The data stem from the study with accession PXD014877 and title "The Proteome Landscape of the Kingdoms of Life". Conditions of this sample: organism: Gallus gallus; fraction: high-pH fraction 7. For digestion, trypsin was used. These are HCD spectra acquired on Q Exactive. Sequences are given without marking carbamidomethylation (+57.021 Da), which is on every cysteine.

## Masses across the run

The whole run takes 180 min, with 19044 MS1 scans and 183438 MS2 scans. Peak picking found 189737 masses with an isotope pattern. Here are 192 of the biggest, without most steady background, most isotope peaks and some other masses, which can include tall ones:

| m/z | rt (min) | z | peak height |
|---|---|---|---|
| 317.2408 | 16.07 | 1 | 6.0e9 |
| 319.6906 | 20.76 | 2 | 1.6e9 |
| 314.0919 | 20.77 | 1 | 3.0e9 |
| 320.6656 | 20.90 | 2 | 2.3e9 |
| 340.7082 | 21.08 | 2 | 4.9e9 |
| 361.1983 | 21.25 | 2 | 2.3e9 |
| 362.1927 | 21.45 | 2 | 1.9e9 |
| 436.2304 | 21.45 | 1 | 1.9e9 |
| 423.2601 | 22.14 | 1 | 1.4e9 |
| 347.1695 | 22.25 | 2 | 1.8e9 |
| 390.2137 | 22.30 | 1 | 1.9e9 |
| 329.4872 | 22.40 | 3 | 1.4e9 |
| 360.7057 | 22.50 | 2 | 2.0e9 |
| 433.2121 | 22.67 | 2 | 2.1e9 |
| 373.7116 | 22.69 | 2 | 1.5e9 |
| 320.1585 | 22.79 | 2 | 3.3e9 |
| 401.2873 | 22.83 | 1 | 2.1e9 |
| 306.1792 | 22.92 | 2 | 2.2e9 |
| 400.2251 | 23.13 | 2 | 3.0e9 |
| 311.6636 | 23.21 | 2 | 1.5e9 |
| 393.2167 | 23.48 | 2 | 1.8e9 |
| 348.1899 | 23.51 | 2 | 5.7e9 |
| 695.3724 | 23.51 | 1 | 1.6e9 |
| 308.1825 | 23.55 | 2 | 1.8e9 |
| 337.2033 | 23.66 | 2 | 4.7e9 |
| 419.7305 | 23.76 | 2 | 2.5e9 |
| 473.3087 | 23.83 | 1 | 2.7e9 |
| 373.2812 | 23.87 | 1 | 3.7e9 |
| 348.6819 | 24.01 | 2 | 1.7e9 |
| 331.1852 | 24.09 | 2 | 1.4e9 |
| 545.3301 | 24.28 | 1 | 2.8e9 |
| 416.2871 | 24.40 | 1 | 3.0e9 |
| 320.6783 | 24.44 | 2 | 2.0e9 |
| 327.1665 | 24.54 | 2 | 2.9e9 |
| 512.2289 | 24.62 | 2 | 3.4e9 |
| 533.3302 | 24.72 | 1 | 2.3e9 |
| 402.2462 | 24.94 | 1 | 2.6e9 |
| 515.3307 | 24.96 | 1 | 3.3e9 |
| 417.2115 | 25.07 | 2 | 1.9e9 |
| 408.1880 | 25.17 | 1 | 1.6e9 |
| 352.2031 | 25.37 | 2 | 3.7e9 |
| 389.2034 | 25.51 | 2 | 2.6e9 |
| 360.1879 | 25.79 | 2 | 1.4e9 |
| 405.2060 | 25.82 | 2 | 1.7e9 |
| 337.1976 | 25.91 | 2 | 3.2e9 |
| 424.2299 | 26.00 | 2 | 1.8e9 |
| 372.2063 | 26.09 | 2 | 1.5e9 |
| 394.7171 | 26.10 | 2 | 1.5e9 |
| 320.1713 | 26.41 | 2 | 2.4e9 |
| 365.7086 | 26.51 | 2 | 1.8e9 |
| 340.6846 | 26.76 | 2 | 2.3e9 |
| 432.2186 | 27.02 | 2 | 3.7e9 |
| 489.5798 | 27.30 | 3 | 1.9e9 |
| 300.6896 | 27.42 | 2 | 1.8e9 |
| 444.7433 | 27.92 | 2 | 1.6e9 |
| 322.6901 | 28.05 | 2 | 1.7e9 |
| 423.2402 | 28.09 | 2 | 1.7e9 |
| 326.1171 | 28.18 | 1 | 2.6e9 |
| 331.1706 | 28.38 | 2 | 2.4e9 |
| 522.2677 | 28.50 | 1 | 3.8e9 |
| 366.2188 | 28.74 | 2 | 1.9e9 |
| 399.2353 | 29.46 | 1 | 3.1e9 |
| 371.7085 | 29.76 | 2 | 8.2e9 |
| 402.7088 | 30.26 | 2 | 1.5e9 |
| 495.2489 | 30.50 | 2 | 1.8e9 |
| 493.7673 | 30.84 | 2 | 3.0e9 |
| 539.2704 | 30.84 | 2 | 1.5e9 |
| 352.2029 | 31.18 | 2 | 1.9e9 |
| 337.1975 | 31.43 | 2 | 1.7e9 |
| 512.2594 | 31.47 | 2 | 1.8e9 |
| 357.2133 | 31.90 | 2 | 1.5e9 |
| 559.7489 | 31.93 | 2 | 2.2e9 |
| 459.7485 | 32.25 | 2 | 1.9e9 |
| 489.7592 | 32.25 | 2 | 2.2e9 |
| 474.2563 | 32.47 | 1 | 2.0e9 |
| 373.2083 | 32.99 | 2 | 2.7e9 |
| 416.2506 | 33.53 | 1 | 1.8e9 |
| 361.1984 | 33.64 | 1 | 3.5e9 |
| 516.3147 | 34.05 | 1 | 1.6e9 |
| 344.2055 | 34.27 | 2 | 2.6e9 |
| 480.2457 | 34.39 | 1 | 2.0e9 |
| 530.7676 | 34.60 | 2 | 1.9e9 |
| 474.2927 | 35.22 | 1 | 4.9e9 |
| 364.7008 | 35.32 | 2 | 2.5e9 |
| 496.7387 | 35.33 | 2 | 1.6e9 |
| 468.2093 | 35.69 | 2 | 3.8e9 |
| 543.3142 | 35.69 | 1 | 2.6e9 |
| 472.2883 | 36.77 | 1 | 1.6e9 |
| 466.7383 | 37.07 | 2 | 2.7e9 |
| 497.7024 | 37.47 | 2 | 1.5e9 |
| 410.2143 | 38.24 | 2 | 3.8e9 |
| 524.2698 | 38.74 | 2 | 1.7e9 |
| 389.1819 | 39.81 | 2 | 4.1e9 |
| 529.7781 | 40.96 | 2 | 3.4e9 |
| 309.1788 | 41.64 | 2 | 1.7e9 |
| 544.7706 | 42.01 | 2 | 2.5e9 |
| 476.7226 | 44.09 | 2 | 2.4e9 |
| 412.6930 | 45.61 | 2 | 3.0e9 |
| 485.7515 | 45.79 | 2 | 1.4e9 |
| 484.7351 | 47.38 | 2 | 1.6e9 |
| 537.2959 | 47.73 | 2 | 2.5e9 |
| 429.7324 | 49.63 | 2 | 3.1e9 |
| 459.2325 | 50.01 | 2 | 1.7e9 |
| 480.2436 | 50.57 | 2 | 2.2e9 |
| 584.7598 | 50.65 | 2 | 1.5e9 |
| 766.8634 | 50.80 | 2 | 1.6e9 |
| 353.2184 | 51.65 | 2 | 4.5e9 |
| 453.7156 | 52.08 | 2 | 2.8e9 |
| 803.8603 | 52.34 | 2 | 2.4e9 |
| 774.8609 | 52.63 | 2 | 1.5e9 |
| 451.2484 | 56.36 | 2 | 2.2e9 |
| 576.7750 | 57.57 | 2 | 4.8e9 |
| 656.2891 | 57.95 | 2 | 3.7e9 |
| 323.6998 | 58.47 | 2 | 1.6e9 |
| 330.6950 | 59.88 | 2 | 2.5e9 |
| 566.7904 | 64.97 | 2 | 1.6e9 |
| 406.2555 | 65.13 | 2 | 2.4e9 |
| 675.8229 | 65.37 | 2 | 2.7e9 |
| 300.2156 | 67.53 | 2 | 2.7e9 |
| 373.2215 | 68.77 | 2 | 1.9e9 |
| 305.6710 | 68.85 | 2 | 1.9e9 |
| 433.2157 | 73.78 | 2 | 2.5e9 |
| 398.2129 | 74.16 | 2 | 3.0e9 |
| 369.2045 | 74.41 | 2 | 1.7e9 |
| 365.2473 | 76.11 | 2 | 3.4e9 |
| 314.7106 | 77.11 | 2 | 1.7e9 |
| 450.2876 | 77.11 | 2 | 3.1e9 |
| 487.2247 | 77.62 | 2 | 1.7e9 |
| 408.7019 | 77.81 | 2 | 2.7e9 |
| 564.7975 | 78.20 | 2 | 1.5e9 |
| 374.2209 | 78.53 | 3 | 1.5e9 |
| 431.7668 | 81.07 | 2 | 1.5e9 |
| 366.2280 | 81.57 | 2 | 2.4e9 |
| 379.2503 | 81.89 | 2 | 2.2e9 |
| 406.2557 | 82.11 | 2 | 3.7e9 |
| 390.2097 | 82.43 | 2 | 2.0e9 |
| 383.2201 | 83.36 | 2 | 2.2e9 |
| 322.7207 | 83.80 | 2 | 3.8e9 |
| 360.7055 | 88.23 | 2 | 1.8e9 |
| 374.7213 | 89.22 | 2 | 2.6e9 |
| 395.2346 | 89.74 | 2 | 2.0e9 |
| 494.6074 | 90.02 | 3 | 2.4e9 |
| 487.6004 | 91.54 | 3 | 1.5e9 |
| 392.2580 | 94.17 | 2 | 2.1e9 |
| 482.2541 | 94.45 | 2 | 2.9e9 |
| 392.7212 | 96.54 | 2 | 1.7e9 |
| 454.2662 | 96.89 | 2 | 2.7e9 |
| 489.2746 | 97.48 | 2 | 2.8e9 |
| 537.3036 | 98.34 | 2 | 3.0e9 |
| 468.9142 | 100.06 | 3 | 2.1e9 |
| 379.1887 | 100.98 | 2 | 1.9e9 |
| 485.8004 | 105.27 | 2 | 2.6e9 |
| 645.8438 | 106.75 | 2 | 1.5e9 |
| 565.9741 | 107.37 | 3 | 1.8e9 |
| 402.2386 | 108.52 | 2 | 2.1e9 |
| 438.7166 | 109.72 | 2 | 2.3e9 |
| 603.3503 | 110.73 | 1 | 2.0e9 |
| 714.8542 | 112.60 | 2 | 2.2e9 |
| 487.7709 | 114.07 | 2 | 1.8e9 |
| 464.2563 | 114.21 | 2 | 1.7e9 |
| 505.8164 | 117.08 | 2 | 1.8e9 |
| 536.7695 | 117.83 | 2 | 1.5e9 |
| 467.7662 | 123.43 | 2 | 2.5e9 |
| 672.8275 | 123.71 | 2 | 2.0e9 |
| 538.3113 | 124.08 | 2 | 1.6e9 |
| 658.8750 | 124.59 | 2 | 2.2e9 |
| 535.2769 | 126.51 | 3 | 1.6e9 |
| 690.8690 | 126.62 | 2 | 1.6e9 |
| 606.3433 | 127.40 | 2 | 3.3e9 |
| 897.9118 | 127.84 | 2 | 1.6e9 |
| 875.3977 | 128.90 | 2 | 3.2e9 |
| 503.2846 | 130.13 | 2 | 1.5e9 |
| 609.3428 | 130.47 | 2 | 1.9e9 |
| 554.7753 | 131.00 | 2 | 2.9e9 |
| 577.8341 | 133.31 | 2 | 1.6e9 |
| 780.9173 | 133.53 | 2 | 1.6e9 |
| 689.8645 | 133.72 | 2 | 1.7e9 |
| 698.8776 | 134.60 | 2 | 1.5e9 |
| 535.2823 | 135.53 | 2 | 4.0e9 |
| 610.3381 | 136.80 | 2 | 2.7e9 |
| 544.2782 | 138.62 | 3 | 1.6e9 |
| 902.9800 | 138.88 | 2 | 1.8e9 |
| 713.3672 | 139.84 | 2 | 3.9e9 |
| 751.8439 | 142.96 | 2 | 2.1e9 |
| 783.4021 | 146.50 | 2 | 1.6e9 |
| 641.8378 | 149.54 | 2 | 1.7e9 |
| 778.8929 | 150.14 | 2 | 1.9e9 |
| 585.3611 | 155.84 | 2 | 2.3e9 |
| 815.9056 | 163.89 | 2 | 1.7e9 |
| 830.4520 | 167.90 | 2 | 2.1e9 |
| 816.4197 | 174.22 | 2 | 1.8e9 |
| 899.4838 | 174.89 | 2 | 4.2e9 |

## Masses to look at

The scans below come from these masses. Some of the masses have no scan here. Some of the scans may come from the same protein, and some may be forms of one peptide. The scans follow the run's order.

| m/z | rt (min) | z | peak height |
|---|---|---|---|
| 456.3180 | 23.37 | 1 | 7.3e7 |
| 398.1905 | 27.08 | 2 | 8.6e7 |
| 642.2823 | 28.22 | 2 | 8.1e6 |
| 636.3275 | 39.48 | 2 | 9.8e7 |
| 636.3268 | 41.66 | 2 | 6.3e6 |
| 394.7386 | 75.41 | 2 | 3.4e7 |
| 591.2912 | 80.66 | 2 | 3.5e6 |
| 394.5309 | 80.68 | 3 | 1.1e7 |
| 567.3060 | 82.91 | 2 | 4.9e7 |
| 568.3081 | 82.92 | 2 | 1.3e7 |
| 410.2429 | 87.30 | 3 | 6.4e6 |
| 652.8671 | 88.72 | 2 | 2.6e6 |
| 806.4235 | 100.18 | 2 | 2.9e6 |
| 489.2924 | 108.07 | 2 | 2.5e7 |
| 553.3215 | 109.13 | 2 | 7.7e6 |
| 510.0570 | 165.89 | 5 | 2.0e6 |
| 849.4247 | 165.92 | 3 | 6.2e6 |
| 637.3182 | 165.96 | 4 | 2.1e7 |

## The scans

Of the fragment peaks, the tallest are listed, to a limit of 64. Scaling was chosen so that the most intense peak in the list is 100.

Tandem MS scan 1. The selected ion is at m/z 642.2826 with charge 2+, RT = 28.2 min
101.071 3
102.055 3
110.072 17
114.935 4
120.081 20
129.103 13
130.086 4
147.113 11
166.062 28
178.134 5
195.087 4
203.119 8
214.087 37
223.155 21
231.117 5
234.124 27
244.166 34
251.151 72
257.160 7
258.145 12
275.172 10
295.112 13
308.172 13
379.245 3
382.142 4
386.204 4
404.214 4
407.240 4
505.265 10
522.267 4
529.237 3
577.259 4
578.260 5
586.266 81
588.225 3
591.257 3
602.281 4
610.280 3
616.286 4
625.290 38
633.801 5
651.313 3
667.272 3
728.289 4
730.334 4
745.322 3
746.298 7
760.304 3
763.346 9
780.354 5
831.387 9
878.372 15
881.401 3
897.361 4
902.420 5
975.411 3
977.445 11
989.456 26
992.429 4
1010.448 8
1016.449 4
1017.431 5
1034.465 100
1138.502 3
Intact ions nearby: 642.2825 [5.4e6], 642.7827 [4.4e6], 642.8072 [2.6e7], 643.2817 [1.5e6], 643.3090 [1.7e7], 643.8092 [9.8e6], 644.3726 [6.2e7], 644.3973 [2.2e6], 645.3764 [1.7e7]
Top candidate: FM[Oxidation]SATQENDPK 99%
Source protein: FYN-binding protein 1 (FYB1, A0A8V0YKE3)
Assignments:
101.071 3 immonium Q
102.055 3 immonium E
110.072 17 none
114.935 4 none
120.081 20 immonium F
129.103 13 y1-H2O
130.086 4 y1-NH3
147.113 11 y1
166.062 28 none
178.134 5 none
195.087 4 none
203.119 8 none
214.087 37 none
223.155 21 none
231.117 5 none
234.124 27 none
244.166 34 y2
251.151 72 none
257.160 7 none
258.145 12 none
275.172 10 none
295.112 13 b2
308.172 13 none
379.245 3 none
382.142 4 b3
386.204 4 none
404.214 4 none
407.240 4 none
505.265 10 none
522.267 4 none
529.237 3 none
577.259 4 none
578.260 5 none
586.266 81 none
588.225 3 none
591.257 3 none
602.281 4 y5
610.280 3 prec-CH4SO++
616.286 4 none
625.290 38 none
633.801 5 none
651.313 3 none
667.272 3 none
728.289 4 none
730.334 4 y6
745.322 3 none
746.298 7 none
760.304 3 none
763.346 9 none
780.354 5 none
831.387 9 y7
878.372 15 none
881.401 3 none
897.361 4 none
902.420 5 y8
975.411 3 none
977.445 11 none
989.456 26 y9
992.429 4 none
1010.448 8 none
1016.449 4 none
1017.431 5 none
1034.465 100 none
1138.502 3 none

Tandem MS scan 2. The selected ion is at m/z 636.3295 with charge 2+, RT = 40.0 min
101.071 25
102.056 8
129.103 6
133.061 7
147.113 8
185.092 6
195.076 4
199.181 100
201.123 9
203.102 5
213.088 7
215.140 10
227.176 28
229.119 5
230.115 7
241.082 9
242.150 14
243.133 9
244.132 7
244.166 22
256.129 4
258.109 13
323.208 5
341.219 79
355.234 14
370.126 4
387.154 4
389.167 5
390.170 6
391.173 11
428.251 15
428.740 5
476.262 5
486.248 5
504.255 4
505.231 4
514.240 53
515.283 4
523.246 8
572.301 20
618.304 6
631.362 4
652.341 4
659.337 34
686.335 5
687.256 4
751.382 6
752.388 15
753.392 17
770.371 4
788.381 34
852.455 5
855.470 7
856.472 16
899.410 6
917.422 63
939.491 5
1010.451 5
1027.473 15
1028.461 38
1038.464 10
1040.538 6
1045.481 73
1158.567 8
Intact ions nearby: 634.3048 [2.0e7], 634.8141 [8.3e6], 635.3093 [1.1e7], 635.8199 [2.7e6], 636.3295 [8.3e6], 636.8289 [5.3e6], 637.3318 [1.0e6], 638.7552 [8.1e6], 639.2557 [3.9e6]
Top candidate: IIQEESGSSPPK 99%
Source protein: FYN-binding protein 1 (FYB1, A0A8V0YKE3)
Assignments:
101.071 25 immonium Q
102.056 8 immonium E
129.103 6 y1-H2O
133.061 7 none
147.113 8 y1
185.092 6 internal-SP
195.076 4 none
199.181 100 a2
201.123 9 none
203.102 5 none
213.088 7 none
215.140 10 none
227.176 28 b2
229.119 5 none
230.115 7 internal-QE-CO
241.082 9 none
242.150 14 internal-IQ
243.133 9 none
244.132 7 none
244.166 22 y2
256.129 4 none
258.109 13 internal-QE
323.208 5 y3-H2O
341.219 79 y3
355.234 14 b3
370.126 4 none
387.154 4 internal-QEE
389.167 5 none
390.170 6 none
391.173 11 none
428.251 15 y4
428.740 5 none
476.262 5 none
486.248 5 none
504.255 4 none
505.231 4 none
514.240 53 y10-H2O++
515.283 4 y5
523.246 8 y10++
572.301 20 y6
618.304 6 none
631.362 4 none
652.341 4 none
659.337 34 y7
686.335 5 none
687.256 4 none
751.382 6 none
752.388 15 none
753.392 17 none
770.371 4 y8-H2O
788.381 34 y8
852.455 5 none
855.470 7 none
856.472 16 none
899.410 6 y9-H2O
917.422 63 y9
939.491 5 none
1010.451 5 none
1027.473 15 y10-H2O
1028.461 38 y10-NH3
1038.464 10 none
1040.538 6 none
1045.481 73 y10
1158.567 8 y11

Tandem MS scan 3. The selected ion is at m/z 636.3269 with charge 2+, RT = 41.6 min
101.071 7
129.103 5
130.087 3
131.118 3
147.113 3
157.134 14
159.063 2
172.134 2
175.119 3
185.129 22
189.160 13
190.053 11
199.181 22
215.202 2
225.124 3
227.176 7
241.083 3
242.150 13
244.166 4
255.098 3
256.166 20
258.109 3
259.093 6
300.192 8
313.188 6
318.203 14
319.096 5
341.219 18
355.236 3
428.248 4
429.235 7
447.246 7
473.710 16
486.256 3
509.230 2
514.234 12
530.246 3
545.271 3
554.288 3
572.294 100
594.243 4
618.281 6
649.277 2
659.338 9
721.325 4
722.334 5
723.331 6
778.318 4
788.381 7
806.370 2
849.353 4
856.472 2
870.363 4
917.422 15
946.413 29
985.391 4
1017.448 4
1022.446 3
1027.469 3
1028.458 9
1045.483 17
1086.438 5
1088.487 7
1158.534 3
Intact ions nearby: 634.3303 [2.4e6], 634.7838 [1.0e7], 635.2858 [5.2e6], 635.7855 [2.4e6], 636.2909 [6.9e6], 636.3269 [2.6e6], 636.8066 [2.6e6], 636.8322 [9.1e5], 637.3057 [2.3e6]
Same precursor as scan 2, but 2 min later. Recurring here: that scan's y1, y2, y3, y4, y7, y8, y9 and y10.
Top candidate: IIQEESGSSPPK 99%
Source protein: FYN-binding protein 1 (FYB1, A0A8V0YKE3)
Assignments:
101.071 7 immonium Q
129.103 5 y1-H2O
130.087 3 y1-NH3
131.118 3 none
147.113 3 y1
157.134 14 none
159.063 2 none
172.134 2 none
175.119 3 none
185.129 22 none
189.160 13 none
190.053 11 none
199.181 22 a2
215.202 2 none
225.124 3 none
227.176 7 b2
241.083 3 internal-EE-H2O
242.150 13 internal-IQ
244.166 4 y2
255.098 3 none
256.166 20 none
258.109 3 internal-QE
259.093 6 internal-EE
300.192 8 none
313.188 6 none
318.203 14 none
319.096 5 none
341.219 18 y3
355.236 3 b3
428.248 4 y4
429.235 7 none
447.246 7 none
473.710 16 none
486.256 3 none
509.230 2 none
514.234 12 y10-H2O++
530.246 3 none
545.271 3 none
554.288 3 none
572.294 100 none
594.243 4 none
618.281 6 none
649.277 2 none
659.338 9 y7
721.325 4 none
722.334 5 none
723.331 6 none
778.318 4 none
788.381 7 y8
806.370 2 none
849.353 4 none
856.472 2 none
870.363 4 none
917.422 15 y9
946.413 29 none
985.391 4 none
1017.448 4 none
1022.446 3 none
1027.469 3 y10-H2O
1028.458 9 y10-NH3
1045.483 17 y10
1086.438 5 none
1088.487 7 none
1158.534 3 none

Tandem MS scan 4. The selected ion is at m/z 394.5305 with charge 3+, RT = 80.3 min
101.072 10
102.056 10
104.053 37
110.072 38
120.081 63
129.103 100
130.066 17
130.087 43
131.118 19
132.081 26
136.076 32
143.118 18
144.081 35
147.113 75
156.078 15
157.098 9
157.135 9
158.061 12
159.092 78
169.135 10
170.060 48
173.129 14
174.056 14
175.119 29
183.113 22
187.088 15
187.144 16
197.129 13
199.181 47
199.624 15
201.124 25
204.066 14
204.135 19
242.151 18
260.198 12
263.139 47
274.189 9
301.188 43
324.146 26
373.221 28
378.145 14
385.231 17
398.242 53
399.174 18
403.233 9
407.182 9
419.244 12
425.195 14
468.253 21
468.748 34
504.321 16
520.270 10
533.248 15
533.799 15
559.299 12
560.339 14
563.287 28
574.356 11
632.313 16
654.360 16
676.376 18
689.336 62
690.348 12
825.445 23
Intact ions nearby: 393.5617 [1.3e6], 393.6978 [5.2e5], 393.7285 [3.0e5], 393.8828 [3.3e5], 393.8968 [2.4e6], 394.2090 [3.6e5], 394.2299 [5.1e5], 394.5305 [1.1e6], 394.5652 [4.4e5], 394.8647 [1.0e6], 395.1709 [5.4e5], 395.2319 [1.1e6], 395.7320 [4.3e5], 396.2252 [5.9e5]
Top candidate: WHTLMDPPGK 99%
Source protein: Mediator of RNA polymerase II transcription subunit 24 (MED24, Q5F3M0)
Assignments:
101.072 10 none
102.056 10 none
104.053 37 immonium M
110.072 38 immonium H
120.081 63 none
129.103 100 y1-H2O
130.066 17 none
130.087 43 y1-NH3
131.118 19 none
132.081 26 none
136.076 32 none
143.118 18 none
144.081 35 none
147.113 75 y1
156.078 15 none
157.098 9 none
157.135 9 none
158.061 12 none
159.092 78 immonium W
169.135 10 none
170.060 48 none
173.129 14 none
174.056 14 none
175.119 29 none
183.113 22 none
187.088 15 none
187.144 16 none
197.129 13 none
199.181 47 none
199.624 15 y4++
201.124 25 none
204.066 14 none
204.135 19 y2
242.151 18 none
260.198 12 none
263.139 47 none
274.189 9 none
301.188 43 y3
324.146 26 b2
373.221 28 none
378.145 14 none
385.231 17 none
398.242 53 y4
399.174 18 none
403.233 9 none
407.182 9 b3-H2O
419.244 12 none
425.195 14 b3
468.253 21 none
468.748 34 none
504.321 16 none
520.270 10 b4-H2O
533.248 15 none
533.799 15 none
559.299 12 none
560.339 14 none
563.287 28 none
574.356 11 none
632.313 16 none
654.360 16 none
676.376 18 none
689.336 62 none
690.348 12 none
825.445 23 none

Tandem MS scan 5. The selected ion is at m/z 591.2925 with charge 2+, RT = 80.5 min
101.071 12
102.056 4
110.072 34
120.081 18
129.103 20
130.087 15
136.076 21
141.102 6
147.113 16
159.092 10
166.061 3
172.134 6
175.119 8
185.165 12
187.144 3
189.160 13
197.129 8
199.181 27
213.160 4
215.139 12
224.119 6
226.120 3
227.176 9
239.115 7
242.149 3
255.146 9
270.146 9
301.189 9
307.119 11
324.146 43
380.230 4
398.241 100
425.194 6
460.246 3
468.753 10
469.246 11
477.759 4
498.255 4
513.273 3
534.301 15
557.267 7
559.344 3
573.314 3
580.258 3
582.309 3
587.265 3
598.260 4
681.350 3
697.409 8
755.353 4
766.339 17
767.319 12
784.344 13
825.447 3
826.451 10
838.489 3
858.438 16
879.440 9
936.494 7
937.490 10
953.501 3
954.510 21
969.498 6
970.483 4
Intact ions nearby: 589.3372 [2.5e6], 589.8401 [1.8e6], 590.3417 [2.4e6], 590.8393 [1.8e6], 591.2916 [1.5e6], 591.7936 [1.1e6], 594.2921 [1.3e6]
Same neutral mass as scan 4, at another charge and at about the same time. Recurring here: scan 4's b2, b3, y1, y3 and y4.
Top candidate: WHTLMDPPGK 99%
Source protein: Mediator of RNA polymerase II transcription subunit 24 (MED24, Q5F3M0)
Assignments:
101.071 12 none
102.056 4 none
110.072 34 immonium H
120.081 18 none
129.103 20 y1-H2O
130.087 15 y1-NH3
136.076 21 none
141.102 6 none
147.113 16 y1
159.092 10 immonium W
166.061 3 none
172.134 6 none
175.119 8 none
185.165 12 none
187.144 3 internal-TL-CO
189.160 13 none
197.129 8 internal-TL-H2O
199.181 27 none
213.160 4 none
215.139 12 internal-TL
224.119 6 none
226.120 3 none
227.176 9 none
239.115 7 internal-HT
242.149 3 none
255.146 9 none
270.146 9 none
301.189 9 y3
307.119 11 none
324.146 43 b2
380.230 4 y4-H2O
398.241 100 y4
425.194 6 b3
460.246 3 none
468.753 10 none
469.246 11 none
477.759 4 none
498.255 4 y9++
513.273 3 y5
534.301 15 none
557.267 7 none
559.344 3 none
573.314 3 none
580.258 3 none
582.309 3 none
587.265 3 none
598.260 4 none
681.350 3 none
697.409 8 none
755.353 4 none
766.339 17 b6-H2O
767.319 12 none
784.344 13 b6
825.447 3 none
826.451 10 none
838.489 3 none
858.438 16 y8
879.440 9 none
936.494 7 none
937.490 10 none
953.501 3 none
954.510 21 none
969.498 6 none
970.483 4 none

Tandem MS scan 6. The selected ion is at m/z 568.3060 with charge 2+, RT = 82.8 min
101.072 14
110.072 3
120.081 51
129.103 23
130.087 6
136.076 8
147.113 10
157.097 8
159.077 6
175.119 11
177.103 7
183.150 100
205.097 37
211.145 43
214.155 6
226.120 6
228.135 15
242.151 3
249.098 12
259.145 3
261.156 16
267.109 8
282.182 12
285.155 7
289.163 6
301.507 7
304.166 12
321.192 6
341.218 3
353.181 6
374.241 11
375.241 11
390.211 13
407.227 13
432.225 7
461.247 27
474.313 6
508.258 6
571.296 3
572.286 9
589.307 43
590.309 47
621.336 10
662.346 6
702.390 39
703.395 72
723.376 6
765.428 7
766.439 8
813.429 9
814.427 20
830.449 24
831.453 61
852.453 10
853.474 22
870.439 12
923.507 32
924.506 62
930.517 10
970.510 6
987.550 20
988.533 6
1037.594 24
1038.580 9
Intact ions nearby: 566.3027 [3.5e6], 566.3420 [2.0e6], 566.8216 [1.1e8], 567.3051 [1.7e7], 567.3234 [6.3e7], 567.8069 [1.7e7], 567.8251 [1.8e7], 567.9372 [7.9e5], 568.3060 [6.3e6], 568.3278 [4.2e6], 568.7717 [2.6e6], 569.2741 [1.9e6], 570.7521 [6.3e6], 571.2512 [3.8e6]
Top candidate: FGVQLQATNR as its M+2 isotope 90%
Source protein: FYN-binding protein 1 (FYB1, A0A8V0YKE3)
Assignments:
101.072 14 immonium Q
110.072 3 none
120.081 51 immonium F
129.103 23 none
130.087 6 none
136.076 8 none
147.113 10 none
157.097 8 none
159.077 6 none
175.119 11 y1
177.103 7 a2
183.150 100 none
205.097 37 b2
211.145 43 none
214.155 6 none
226.120 6 none
228.135 15 none
242.151 3 none
249.098 12 none
259.145 3 none
261.156 16 none
267.109 8 none
282.182 12 none
285.155 7 internal-GVQ
289.163 6 y2
301.507 7 none
304.166 12 b3
321.192 6 none
341.218 3 internal-VQL
353.181 6 none
374.241 11 none
375.241 11 none
390.211 13 y3
407.227 13 none
432.225 7 b4
461.247 27 y4
474.313 6 none
508.258 6 none
571.296 3 y5-H2O
572.286 9 none
589.307 43 y5
590.309 47 y5 13C
621.336 10 none
662.346 6 none
702.390 39 y6
703.395 72 y6 13C
723.376 6 none
765.428 7 none
766.439 8 none
813.429 9 y7-NH3
814.427 20 y7-NH3 13C
830.449 24 y7
831.453 61 y7 13C
852.453 10 none
853.474 22 none
870.439 12 none
923.507 32 none
924.506 62 none
930.517 10 none
970.510 6 none
987.550 20 none
988.533 6 none
1037.594 24 none
1038.580 9 none

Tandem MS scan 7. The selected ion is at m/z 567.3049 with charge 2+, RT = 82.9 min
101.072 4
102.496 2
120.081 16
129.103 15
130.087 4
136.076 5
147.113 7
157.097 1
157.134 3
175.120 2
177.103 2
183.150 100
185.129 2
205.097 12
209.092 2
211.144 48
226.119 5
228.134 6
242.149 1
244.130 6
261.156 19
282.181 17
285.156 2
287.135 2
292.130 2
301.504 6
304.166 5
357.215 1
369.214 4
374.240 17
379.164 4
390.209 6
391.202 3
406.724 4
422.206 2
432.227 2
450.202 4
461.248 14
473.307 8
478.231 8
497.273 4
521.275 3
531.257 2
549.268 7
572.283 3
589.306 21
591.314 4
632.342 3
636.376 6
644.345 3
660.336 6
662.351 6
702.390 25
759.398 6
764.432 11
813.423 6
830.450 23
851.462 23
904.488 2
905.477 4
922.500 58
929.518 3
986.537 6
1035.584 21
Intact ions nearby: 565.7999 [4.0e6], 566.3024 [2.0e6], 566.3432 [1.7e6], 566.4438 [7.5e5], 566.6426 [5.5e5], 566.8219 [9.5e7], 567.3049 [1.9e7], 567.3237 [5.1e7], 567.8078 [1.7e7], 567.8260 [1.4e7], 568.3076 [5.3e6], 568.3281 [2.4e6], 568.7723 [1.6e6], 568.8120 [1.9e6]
Top candidate: FGVQLQATNR 99%
Source protein: FYN-binding protein 1 (FYB1, A0A8V0YKE3)
Assignments:
101.072 4 immonium Q
102.496 2 none
120.081 16 immonium F
129.103 15 none
130.087 4 none
136.076 5 none
147.113 7 none
157.097 1 none
157.134 3 none
175.120 2 y1
177.103 2 a2
183.150 100 none
185.129 2 none
205.097 12 b2
209.092 2 none
211.144 48 none
226.119 5 none
228.134 6 none
242.149 1 none
244.130 6 none
261.156 19 none
282.181 17 none
285.156 2 internal-GVQ
287.135 2 internal-ATN
292.130 2 none
301.504 6 none
304.166 5 b3
357.215 1 none
369.214 4 none
374.240 17 none
379.164 4 none
390.209 6 y3
391.202 3 none
406.724 4 y7-H2O++
422.206 2 none
432.227 2 b4
450.202 4 none
461.248 14 y4
473.307 8 none
478.231 8 none
497.273 4 none
521.275 3 none
531.257 2 none
549.268 7 none
572.283 3 y5-NH3
589.306 21 y5
591.314 4 none
632.342 3 none
636.376 6 none
644.345 3 none
660.336 6 none
662.351 6 none
702.390 25 y6
759.398 6 none
764.432 11 none
813.423 6 y7-NH3
830.450 23 y7
851.462 23 none
904.488 2 none
905.477 4 none
922.500 58 none
929.518 3 y8
986.537 6 y9
1035.584 21 none

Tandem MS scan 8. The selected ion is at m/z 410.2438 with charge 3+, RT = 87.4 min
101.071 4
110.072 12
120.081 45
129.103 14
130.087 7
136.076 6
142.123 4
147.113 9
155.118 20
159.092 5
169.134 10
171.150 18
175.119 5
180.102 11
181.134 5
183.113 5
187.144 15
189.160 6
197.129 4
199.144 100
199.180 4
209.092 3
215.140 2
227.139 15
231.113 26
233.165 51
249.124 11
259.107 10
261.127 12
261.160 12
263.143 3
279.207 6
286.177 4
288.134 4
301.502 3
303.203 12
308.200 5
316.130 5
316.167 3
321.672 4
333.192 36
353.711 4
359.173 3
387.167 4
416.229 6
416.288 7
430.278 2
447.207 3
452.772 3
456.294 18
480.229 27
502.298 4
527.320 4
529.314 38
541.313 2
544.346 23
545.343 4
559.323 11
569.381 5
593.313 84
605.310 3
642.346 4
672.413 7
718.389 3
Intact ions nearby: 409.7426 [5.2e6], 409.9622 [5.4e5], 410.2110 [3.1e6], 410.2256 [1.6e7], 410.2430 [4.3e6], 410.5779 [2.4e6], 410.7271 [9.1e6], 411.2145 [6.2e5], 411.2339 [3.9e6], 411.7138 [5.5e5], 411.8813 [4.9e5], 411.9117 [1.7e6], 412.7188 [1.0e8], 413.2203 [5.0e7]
Top candidate: QPVPTHLPLAR 70%
Source protein: Dehydrogenase/reductase 12 (DHRS12, A0A8V0XC11), if the peptide is right
Assignments:
101.071 4 a1
110.072 12 immonium H
120.081 45 none
129.103 14 none
130.087 7 none
136.076 6 none
142.123 4 none
147.113 9 none
155.118 20 none
159.092 5 none
169.134 10 none
171.150 18 none
175.119 5 y1
180.102 11 none
181.134 5 none
183.113 5 none
187.144 15 none
189.160 6 none
197.129 4 none
199.144 100 none
199.180 4 none
209.092 3 b2-NH3
215.140 2 none
227.139 15 none
231.113 26 none
233.165 51 none
249.124 11 none
259.107 10 none
261.127 12 none
261.160 12 none
263.143 3 none
279.207 6 none
286.177 4 none
288.134 4 none
301.502 3 none
303.203 12 none
308.200 5 none
316.130 5 none
316.167 3 none
321.672 4 b6-H2O++
333.192 36 none
353.711 4 none
359.173 3 none
387.167 4 none
416.229 6 none
416.288 7 none
430.278 2 none
447.207 3 none
452.772 3 y8++
456.294 18 y4
480.229 27 none
502.298 4 none
527.320 4 none
529.314 38 none
541.313 2 none
544.346 23 none
545.343 4 none
559.323 11 none
569.381 5 y5
593.313 84 none
605.310 3 none
642.346 4 none
672.413 7 none
718.389 3 none

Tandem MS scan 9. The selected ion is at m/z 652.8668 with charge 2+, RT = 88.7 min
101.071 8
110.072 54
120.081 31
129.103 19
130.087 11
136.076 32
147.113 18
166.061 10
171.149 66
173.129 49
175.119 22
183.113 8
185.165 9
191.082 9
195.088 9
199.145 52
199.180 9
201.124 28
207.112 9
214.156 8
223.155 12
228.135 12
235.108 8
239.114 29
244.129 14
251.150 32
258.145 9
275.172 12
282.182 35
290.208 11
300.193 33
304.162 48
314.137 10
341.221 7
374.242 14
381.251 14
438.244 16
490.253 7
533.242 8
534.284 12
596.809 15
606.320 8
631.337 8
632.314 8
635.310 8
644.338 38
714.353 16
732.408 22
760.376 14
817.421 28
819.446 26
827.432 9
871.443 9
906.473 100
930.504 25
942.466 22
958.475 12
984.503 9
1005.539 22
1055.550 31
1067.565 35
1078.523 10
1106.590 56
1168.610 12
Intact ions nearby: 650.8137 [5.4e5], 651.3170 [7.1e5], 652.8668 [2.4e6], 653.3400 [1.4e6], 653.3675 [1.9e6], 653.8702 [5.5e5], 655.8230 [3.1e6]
Top candidate: VVTVSSGGMLVQK 99%
Source protein: Dehydrogenase/reductase 12 (DHRS12, A0A8V0XC11)
Assignments:
101.071 8 immonium Q
110.072 54 none
120.081 31 none
129.103 19 y1-H2O
130.087 11 y1-NH3
136.076 32 none
147.113 18 y1
166.061 10 none
171.149 66 a2
173.129 49 none
175.119 22 none
183.113 8 none
185.165 9 none
191.082 9 none
195.088 9 none
199.145 52 b2
199.180 9 none
201.124 28 none
207.112 9 none
214.156 8 none
223.155 12 none
228.135 12 none
235.108 8 none
239.114 29 none
244.129 14 none
251.150 32 none
258.145 9 y2-NH3
275.172 12 y2
282.182 35 b3-H2O
290.208 11 none
300.193 33 b3
304.162 48 none
314.137 10 none
341.221 7 internal-LVQ
374.242 14 y3
381.251 14 b4-H2O
438.244 16 none
490.253 7 none
533.242 8 none
534.284 12 none
596.809 15 none
606.320 8 none
631.337 8 none
632.314 8 none
635.310 8 none
644.338 38 none
714.353 16 none
732.408 22 y7
760.376 14 none
817.421 28 none
819.446 26 y8
827.432 9 none
871.443 9 none
906.473 100 y9
930.504 25 none
942.466 22 none
958.475 12 none
984.503 9 none
1005.539 22 y10
1055.550 31 none
1067.565 35 none
1078.523 10 none
1106.590 56 y11
1168.610 12 none
Probably co-isolated: HTHLWLVDER (2+), giving y1 175.119, b2 239.114, y2 304.162, y6 817.421, y7 930.504, y8 1067.565, y9 1168.610

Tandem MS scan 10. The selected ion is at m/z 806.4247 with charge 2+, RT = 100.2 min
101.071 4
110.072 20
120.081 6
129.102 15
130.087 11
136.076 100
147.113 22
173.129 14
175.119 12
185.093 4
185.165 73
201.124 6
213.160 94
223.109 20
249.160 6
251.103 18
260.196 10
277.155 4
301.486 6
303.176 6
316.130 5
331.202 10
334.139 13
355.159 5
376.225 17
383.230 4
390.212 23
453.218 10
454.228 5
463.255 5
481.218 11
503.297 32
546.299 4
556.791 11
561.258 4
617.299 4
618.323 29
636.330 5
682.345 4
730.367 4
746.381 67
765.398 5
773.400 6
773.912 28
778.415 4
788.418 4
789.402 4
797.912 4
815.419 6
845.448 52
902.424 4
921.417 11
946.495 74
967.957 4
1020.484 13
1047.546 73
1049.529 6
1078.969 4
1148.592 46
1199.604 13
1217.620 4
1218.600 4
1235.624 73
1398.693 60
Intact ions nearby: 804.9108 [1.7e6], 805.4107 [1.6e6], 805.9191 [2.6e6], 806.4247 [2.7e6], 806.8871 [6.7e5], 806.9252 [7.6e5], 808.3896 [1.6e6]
Top candidate: VLYSTTTVQDLSQR as its M+1 isotope 99%
Source protein: FYN-binding protein 1 (FYB1, A0A8V0YKE3)
Assignments:
101.071 4 immonium Q
110.072 20 none
120.081 6 none
129.102 15 none
130.087 11 none
136.076 100 immonium Y
147.113 22 none
173.129 14 internal-TV-CO
175.119 12 y1
185.093 4 none
185.165 73 a2
201.124 6 internal-TV
213.160 94 b2
223.109 20 internal-YS-CO
249.160 6 internal-LY-CO
251.103 18 internal-YS
260.196 10 none
277.155 4 internal-LY
301.486 6 none
303.176 6 y2
316.130 5 none
331.202 10 none
334.139 13 none
355.159 5 none
376.225 17 b3
383.230 4 none
390.212 23 y3
453.218 10 none
454.228 5 none
463.255 5 b4
481.218 11 none
503.297 32 y4
546.299 4 b5-H2O
556.791 11 none
561.258 4 none
617.299 4 none
618.323 29 y5
636.330 5 none
682.345 4 none
730.367 4 none
746.381 67 y6
765.398 5 none
773.400 6 none
773.912 28 none
778.415 4 none
788.418 4 none
789.402 4 none
797.912 4 none
815.419 6 none
845.448 52 y7
902.424 4 none
921.417 11 none
946.495 74 y8
967.957 4 none
1020.484 13 none
1047.546 73 y9
1049.529 6 none
1078.969 4 none
1148.592 46 y10
1199.604 13 none
1217.620 4 y11-H2O
1218.600 4 y11-NH3
1235.624 73 y11
1398.693 60 y12

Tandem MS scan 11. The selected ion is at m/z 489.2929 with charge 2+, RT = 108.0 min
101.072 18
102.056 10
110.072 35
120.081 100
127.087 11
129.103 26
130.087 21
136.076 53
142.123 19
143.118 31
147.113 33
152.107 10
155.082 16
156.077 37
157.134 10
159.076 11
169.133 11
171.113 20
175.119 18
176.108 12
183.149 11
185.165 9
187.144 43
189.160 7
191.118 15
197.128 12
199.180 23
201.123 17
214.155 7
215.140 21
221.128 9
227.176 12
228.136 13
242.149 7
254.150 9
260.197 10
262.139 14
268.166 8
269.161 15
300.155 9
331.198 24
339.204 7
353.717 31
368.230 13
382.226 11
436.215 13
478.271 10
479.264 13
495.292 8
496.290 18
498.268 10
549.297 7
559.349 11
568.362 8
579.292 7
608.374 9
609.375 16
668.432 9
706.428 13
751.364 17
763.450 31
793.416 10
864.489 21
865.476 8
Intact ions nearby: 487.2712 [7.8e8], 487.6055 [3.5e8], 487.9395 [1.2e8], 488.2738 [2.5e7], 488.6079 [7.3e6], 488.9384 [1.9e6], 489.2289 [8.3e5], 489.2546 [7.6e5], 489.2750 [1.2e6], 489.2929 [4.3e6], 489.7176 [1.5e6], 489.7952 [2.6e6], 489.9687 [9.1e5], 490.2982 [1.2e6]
Top candidate: LTGPIQVLH 90%; else LTGPIQVIH 10%
The sequence fits with Ile and with Leu.
Source protein: FYN-binding protein 1 (FYB1, A0A8V0YKE3)
Assignments under the best match:
101.072 18 immonium Q
102.056 10 none
110.072 35 immonium H
120.081 100 none
127.087 11 none
129.103 26 none
130.087 21 none
136.076 53 none
142.123 19 none
143.118 31 none
147.113 33 none
152.107 10 none
155.082 16 none
156.077 37 y1
157.134 10 none
159.076 11 none
169.133 11 none
171.113 20 none
175.119 18 none
176.108 12 none
183.149 11 none
185.165 9 none
187.144 43 a2
189.160 7 none
191.118 15 none
197.128 12 b2-H2O
199.180 23 none
201.123 17 none
214.155 7 none
215.140 21 b2
221.128 9 none
227.176 12 none
228.136 13 none
242.149 7 none
254.150 9 b3-H2O
260.197 10 none
262.139 14 none
268.166 8 internal-GPI
269.161 15 y2
300.155 9 none
331.198 24 none
339.204 7 internal-PIQ
353.717 31 y6++
368.230 13 y3
382.226 11 y7++
436.215 13 none
478.271 10 none
479.264 13 y4-NH3
495.292 8 none
496.290 18 y4
498.268 10 none
549.297 7 none
559.349 11 none
568.362 8 none
579.292 7 none
608.374 9 none
609.375 16 y5
668.432 9 none
706.428 13 y6
751.364 17 none
763.450 31 y7
793.416 10 none
864.489 21 y8
865.476 8 none

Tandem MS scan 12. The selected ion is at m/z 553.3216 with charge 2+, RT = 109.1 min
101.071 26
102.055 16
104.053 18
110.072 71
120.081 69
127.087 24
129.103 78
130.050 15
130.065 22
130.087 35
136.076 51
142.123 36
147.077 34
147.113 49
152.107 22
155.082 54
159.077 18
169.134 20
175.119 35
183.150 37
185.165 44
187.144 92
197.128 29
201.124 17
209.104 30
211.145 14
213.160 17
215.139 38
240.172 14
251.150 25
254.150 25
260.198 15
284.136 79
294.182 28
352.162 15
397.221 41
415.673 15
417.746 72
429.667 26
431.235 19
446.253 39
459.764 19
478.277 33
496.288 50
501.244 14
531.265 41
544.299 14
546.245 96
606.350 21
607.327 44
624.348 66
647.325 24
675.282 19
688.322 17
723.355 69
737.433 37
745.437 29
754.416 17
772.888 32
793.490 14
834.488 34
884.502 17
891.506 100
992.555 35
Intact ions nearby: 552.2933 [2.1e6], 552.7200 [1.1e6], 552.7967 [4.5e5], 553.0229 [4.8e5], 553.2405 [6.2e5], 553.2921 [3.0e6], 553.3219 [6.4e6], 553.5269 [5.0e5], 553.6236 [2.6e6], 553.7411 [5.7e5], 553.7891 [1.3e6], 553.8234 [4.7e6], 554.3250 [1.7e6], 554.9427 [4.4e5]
Relative to scan 11, this peptide measures about 128.06 Da heavier. Shared peaks include that scan's b2. Moved by the same mass: scan 11's y1 to 284.136 (y2 here), y2 to 397.221 (y3 here), y3 to 496.288 (y4 here), y4 to 624.348 (y5 here), y5 to 737.433 (y6 here).
Top candidate: LTGPIQVLHQ 90%; else LTGPIQVIHQ 10%
The sequence fits with Ile and with Leu.
Source protein: FYN-binding protein 1 (FYB1, A0A8V0YKE3)
Assignments under the best match:
101.071 26 immonium Q
102.055 16 none
104.053 18 none
110.072 71 immonium H
120.081 69 none
127.087 24 none
129.103 78 none
130.050 15 y1-NH3
130.065 22 none
130.087 35 none
136.076 51 none
142.123 36 none
147.077 34 y1
147.113 49 none
152.107 22 none
155.082 54 none
159.077 18 none
169.134 20 none
175.119 35 none
183.150 37 none
185.165 44 none
187.144 92 a2
197.128 29 b2-H2O
201.124 17 none
209.104 30 none
211.145 14 none
213.160 17 none
215.139 38 b2
240.172 14 none
251.150 25 none
254.150 25 b3-H2O
260.198 15 none
284.136 79 y2
294.182 28 none
352.162 15 none
397.221 41 y3
415.673 15 none
417.746 72 y7++
429.667 26 none
431.235 19 none
446.253 39 y8++
459.764 19 none
478.277 33 y4-H2O
496.288 50 y4
501.244 14 none
531.265 41 none
544.299 14 none
546.245 96 none
606.350 21 none
607.327 44 y5-NH3
624.348 66 y5
647.325 24 none
675.282 19 none
688.322 17 none
723.355 69 none
737.433 37 y6
745.437 29 none
754.416 17 none
772.888 32 none
793.490 14 none
834.488 34 y7
884.502 17 none
891.506 100 y8
992.555 35 y9

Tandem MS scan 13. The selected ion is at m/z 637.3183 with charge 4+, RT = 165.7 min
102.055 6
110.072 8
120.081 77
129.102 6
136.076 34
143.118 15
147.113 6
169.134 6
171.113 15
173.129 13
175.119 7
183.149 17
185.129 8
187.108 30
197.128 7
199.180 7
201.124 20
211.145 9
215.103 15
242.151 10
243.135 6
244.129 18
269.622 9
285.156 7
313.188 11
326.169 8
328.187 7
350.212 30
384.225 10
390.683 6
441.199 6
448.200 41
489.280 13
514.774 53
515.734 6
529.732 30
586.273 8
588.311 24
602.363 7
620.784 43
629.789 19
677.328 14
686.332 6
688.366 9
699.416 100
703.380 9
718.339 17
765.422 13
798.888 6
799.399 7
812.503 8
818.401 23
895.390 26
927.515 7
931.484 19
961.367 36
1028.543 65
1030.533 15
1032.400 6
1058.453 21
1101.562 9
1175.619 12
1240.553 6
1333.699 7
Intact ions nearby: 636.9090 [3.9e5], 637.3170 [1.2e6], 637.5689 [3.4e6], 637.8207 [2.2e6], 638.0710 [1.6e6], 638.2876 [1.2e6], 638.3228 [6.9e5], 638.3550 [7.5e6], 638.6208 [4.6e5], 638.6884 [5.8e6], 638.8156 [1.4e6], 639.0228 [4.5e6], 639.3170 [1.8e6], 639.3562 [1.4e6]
Top candidate: HREDIEDYISLFPLDDTRPSK 99%
Source protein: Mediator of RNA polymerase II transcription subunit 24 (MED24, Q5F3M0)
Assignments:
102.055 6 immonium E
110.072 8 immonium H
120.081 77 immonium F
129.102 6 y1-H2O
136.076 34 immonium Y
143.118 15 none
147.113 6 y1
169.134 6 none
171.113 15 none
173.129 13 internal-IS-CO
175.119 7 none
183.149 17 internal-PL-CO
185.129 8 none
187.108 30 none
197.128 7 none
199.180 7 none
201.124 20 internal-IS
211.145 9 internal-PL
215.103 15 none
242.151 10 none
243.135 6 internal-IE
244.129 18 none
269.622 9 b4++
285.156 7 none
313.188 11 y3-H2O
326.169 8 b5++
328.187 7 none
350.212 30 none
384.225 10 none
390.683 6 b6++
441.199 6 internal-PLDD
448.200 41 b7++
489.280 13 none
514.774 53 y9++
515.734 6 none
529.732 30 b8++
586.273 8 b9++
588.311 24 y10++
602.363 7 none
620.784 43 b10-H2O++
629.789 19 b10++
677.328 14 b11-H2O++
686.332 6 b11++
688.366 9 y12++
699.416 100 none
703.380 9 y6
718.339 17 none
765.422 13 none
798.888 6 none
799.399 7 none
812.503 8 none
818.401 23 y7
895.390 26 b7
927.515 7 none
931.484 19 y8
961.367 36 none
1028.543 65 y9
1030.533 15 none
1032.400 6 none
1058.453 21 b8
1101.562 9 none
1175.619 12 y10
1240.553 6 b10-H2O
1333.699 7 none

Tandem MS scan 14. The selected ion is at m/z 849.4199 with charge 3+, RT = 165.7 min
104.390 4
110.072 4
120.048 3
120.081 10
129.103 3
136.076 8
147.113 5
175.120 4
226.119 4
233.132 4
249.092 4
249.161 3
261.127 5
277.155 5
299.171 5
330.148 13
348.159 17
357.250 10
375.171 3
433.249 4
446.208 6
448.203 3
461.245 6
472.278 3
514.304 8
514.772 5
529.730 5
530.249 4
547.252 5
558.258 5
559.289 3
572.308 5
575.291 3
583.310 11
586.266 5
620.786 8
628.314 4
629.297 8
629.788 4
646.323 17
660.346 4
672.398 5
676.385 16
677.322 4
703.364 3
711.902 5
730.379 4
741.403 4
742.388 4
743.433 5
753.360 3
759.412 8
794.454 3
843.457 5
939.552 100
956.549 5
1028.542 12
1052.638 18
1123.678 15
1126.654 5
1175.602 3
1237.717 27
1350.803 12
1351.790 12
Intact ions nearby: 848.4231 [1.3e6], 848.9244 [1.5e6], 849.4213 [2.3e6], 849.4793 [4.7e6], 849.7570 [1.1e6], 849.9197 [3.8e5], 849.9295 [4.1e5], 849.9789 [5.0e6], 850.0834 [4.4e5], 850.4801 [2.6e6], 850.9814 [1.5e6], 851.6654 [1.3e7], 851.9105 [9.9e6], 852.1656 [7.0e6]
Same neutral mass as scan 13, in a different charge state and at about the same time. The peaks in common include that scan's b8++, b9++, b10++, y1, y6, y9, y9++ and y10.
Top candidate: HREDIEDYISLFPLDDTRPSK 90%
Source protein: Mediator of RNA polymerase II transcription subunit 24 (MED24, Q5F3M0)
Assignments:
104.390 4 none
110.072 4 immonium H
120.048 3 none
120.081 10 immonium F
129.103 3 y1-H2O
136.076 8 immonium Y
147.113 5 y1
175.120 4 none
226.119 4 none
233.132 4 none
249.092 4 none
249.161 3 none
261.127 5 none
277.155 5 none
299.171 5 none
330.148 13 none
348.159 17 none
357.250 10 none
375.171 3 none
433.249 4 none
446.208 6 none
448.203 3 b7++
461.245 6 none
472.278 3 none
514.304 8 none
514.772 5 y9++
529.730 5 b8++
530.249 4 none
547.252 5 none
558.258 5 none
559.289 3 none
572.308 5 none
575.291 3 none
583.310 11 none
586.266 5 b9++
620.786 8 b10-H2O++
628.314 4 none
629.297 8 none
629.788 4 b10++
646.323 17 none
660.346 4 none
672.398 5 none
676.385 16 none
677.322 4 b11-H2O++
703.364 3 y6
711.902 5 none
730.379 4 none
741.403 4 none
742.388 4 none
743.433 5 none
753.360 3 none
759.412 8 none
794.454 3 none
843.457 5 none
939.552 100 none
956.549 5 none
1028.542 12 y9
1052.638 18 none
1123.678 15 none
1126.654 5 none
1175.602 3 y10
1237.717 27 none
1350.803 12 none
1351.790 12 none

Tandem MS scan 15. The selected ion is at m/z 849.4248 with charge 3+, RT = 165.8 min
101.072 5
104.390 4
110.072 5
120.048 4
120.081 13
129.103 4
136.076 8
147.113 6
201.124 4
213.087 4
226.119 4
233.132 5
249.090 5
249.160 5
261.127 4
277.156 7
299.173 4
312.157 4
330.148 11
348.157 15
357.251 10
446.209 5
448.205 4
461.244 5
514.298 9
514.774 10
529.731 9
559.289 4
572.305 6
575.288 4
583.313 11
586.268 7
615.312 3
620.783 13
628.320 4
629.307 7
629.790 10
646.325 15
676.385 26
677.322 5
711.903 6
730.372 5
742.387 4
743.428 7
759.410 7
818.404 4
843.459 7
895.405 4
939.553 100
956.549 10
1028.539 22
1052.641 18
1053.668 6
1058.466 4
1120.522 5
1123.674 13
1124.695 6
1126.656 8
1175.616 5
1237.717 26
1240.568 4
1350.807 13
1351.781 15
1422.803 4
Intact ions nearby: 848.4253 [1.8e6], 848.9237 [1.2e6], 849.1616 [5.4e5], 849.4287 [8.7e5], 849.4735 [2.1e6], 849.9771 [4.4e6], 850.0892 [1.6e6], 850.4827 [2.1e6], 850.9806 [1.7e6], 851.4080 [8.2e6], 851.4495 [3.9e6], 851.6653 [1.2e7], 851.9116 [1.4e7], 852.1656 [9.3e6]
Same neutral mass as scan 13, at another charge and at about the same time. Recurring here: scan 13's b8++, b9++, b10++, y1, y7, y9, y9++ and y10.
Top candidate: HREDIEDYISLFPLDDTRPSK 90%
Source protein: Mediator of RNA polymerase II transcription subunit 24 (MED24, Q5F3M0)
Assignments:
101.072 5 none
104.390 4 none
110.072 5 immonium H
120.048 4 none
120.081 13 immonium F
129.103 4 y1-H2O
136.076 8 immonium Y
147.113 6 y1
201.124 4 none
213.087 4 none
226.119 4 none
233.132 5 none
249.090 5 none
249.160 5 none
261.127 4 none
277.156 7 none
299.173 4 none
312.157 4 none
330.148 11 none
348.157 15 none
357.251 10 none
446.209 5 none
448.205 4 b7++
461.244 5 none
514.298 9 none
514.774 10 y9++
529.731 9 b8++
559.289 4 none
572.305 6 none
575.288 4 none
583.313 11 none
586.268 7 b9++
615.312 3 none
620.783 13 b10-H2O++
628.320 4 none
629.307 7 none
629.790 10 b10++
646.325 15 none
676.385 26 none
677.322 5 b11-H2O++
711.903 6 none
730.372 5 none
742.387 4 none
743.428 7 none
759.410 7 none
818.404 4 y7
843.459 7 none
895.405 4 b7
939.553 100 none
956.549 10 none
1028.539 22 y9
1052.641 18 none
1053.668 6 none
1058.466 4 b8
1120.522 5 none
1123.674 13 none
1124.695 6 none
1126.656 8 none
1175.616 5 y10
1237.717 26 none
1240.568 4 b10-H2O
1350.807 13 none
1351.781 15 none
1422.803 4 none

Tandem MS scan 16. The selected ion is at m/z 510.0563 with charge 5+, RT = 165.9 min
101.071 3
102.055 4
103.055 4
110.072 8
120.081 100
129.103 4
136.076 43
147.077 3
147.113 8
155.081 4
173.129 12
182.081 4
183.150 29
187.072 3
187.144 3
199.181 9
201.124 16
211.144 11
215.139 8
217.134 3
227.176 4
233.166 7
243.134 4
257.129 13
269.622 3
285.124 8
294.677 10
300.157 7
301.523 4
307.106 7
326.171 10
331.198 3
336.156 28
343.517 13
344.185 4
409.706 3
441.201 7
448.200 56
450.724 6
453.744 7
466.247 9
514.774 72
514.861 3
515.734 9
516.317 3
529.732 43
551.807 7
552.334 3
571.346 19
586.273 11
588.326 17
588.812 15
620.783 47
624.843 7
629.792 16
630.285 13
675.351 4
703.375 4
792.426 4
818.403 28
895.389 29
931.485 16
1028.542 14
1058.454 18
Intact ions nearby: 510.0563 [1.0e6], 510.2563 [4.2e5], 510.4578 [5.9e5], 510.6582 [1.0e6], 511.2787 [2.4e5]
The same neutral mass as scan 13, in a different charge state and at about the same time. The peaks in common include scan 13's b9++, b10++, y1, y6, y7, y8, y9 and y9++.
Top candidate: HREDIEDYISLFPLDDTRPSK 99%
Source protein: Mediator of RNA polymerase II transcription subunit 24 (MED24, Q5F3M0)
Assignments:
101.071 3 none
102.055 4 immonium E
103.055 4 none
110.072 8 immonium H
120.081 100 immonium F
129.103 4 y1-H2O
136.076 43 immonium Y
147.077 3 none
147.113 8 y1
155.081 4 none
173.129 12 internal-IS-CO
182.081 4 none
183.150 29 internal-PL-CO
187.072 3 none
187.144 3 none
199.181 9 none
201.124 16 internal-IS
211.144 11 internal-PL
215.139 8 internal-IE-CO
217.134 3 none
227.176 4 none
233.166 7 none
243.134 4 internal-IE
257.129 13 none
269.622 3 b4++
285.124 8 none
294.677 10 y5++
300.157 7 none
301.523 4 none
307.106 7 none
326.171 10 internal-PLD
331.198 3 y3
336.156 28 none
343.517 13 y9+++
344.185 4 none
409.706 3 y7++
441.201 7 internal-PLDD
448.200 56 b7++
450.724 6 none
453.744 7 none
466.247 9 y8++
514.774 72 y9++
514.861 3 none
515.734 9 none
516.317 3 none
529.732 43 b8++
551.807 7 none
552.334 3 none
571.346 19 none
586.273 11 b9++
588.326 17 none
588.812 15 none
620.783 47 b10-H2O++
624.843 7 none
629.792 16 b10++
630.285 13 none
675.351 4 none
703.375 4 y6
792.426 4 none
818.403 28 y7
895.389 29 b7
931.485 16 y8
1028.542 14 y9
1058.454 18 b8

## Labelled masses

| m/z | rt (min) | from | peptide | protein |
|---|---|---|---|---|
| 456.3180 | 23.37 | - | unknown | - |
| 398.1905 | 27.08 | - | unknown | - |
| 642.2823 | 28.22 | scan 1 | FM[Oxidation]SATQENDPK | FYB1 |
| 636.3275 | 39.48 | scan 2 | IIQEESGSSPPK | FYB1 |
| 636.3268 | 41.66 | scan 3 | IIQEESGSSPPK | FYB1 |
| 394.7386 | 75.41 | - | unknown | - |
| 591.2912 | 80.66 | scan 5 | WHTLMDPPGK | MED24 |
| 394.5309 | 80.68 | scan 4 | WHTLMDPPGK | MED24 |
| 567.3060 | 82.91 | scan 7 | FGVQLQATNR | FYB1 |
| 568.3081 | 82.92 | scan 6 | FGVQLQATNR as its M+2 isotope | FYB1 |
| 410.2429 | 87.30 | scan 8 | QPVPTHLPLAR (uncertain) | DHRS12, if the peptide is right |
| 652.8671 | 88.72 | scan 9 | VVTVSSGGMLVQK | DHRS12 |
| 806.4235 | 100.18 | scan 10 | VLYSTTTVQDLSQR as its M+1 isotope | FYB1 |
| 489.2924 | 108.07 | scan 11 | LTGPIQVLH | FYB1 |
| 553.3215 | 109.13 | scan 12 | LTGPIQVLHQ | FYB1 |
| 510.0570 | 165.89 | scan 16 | HREDIEDYISLFPLDDTRPSK | MED24 |
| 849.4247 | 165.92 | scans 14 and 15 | HREDIEDYISLFPLDDTRPSK | MED24 |
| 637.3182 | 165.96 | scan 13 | HREDIEDYISLFPLDDTRPSK | MED24 |

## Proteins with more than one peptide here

- Scans 1, 2, 3, 6, 7, 10, 11 and 12: 6 peptides of FYN-binding protein 1 (FYB1, A0A8V0YKE3). These scans cover residues 103-112, 189-199, 307-318, 518-527 and 770-783 of its 846 residues.
- Scans 4, 5, 13, 14, 15 and 16: 2 peptides of Mediator of RNA polymerase II transcription subunit 24 (MED24, Q5F3M0). These scans cover residues 795-804 and 834-854 of its 986 residues.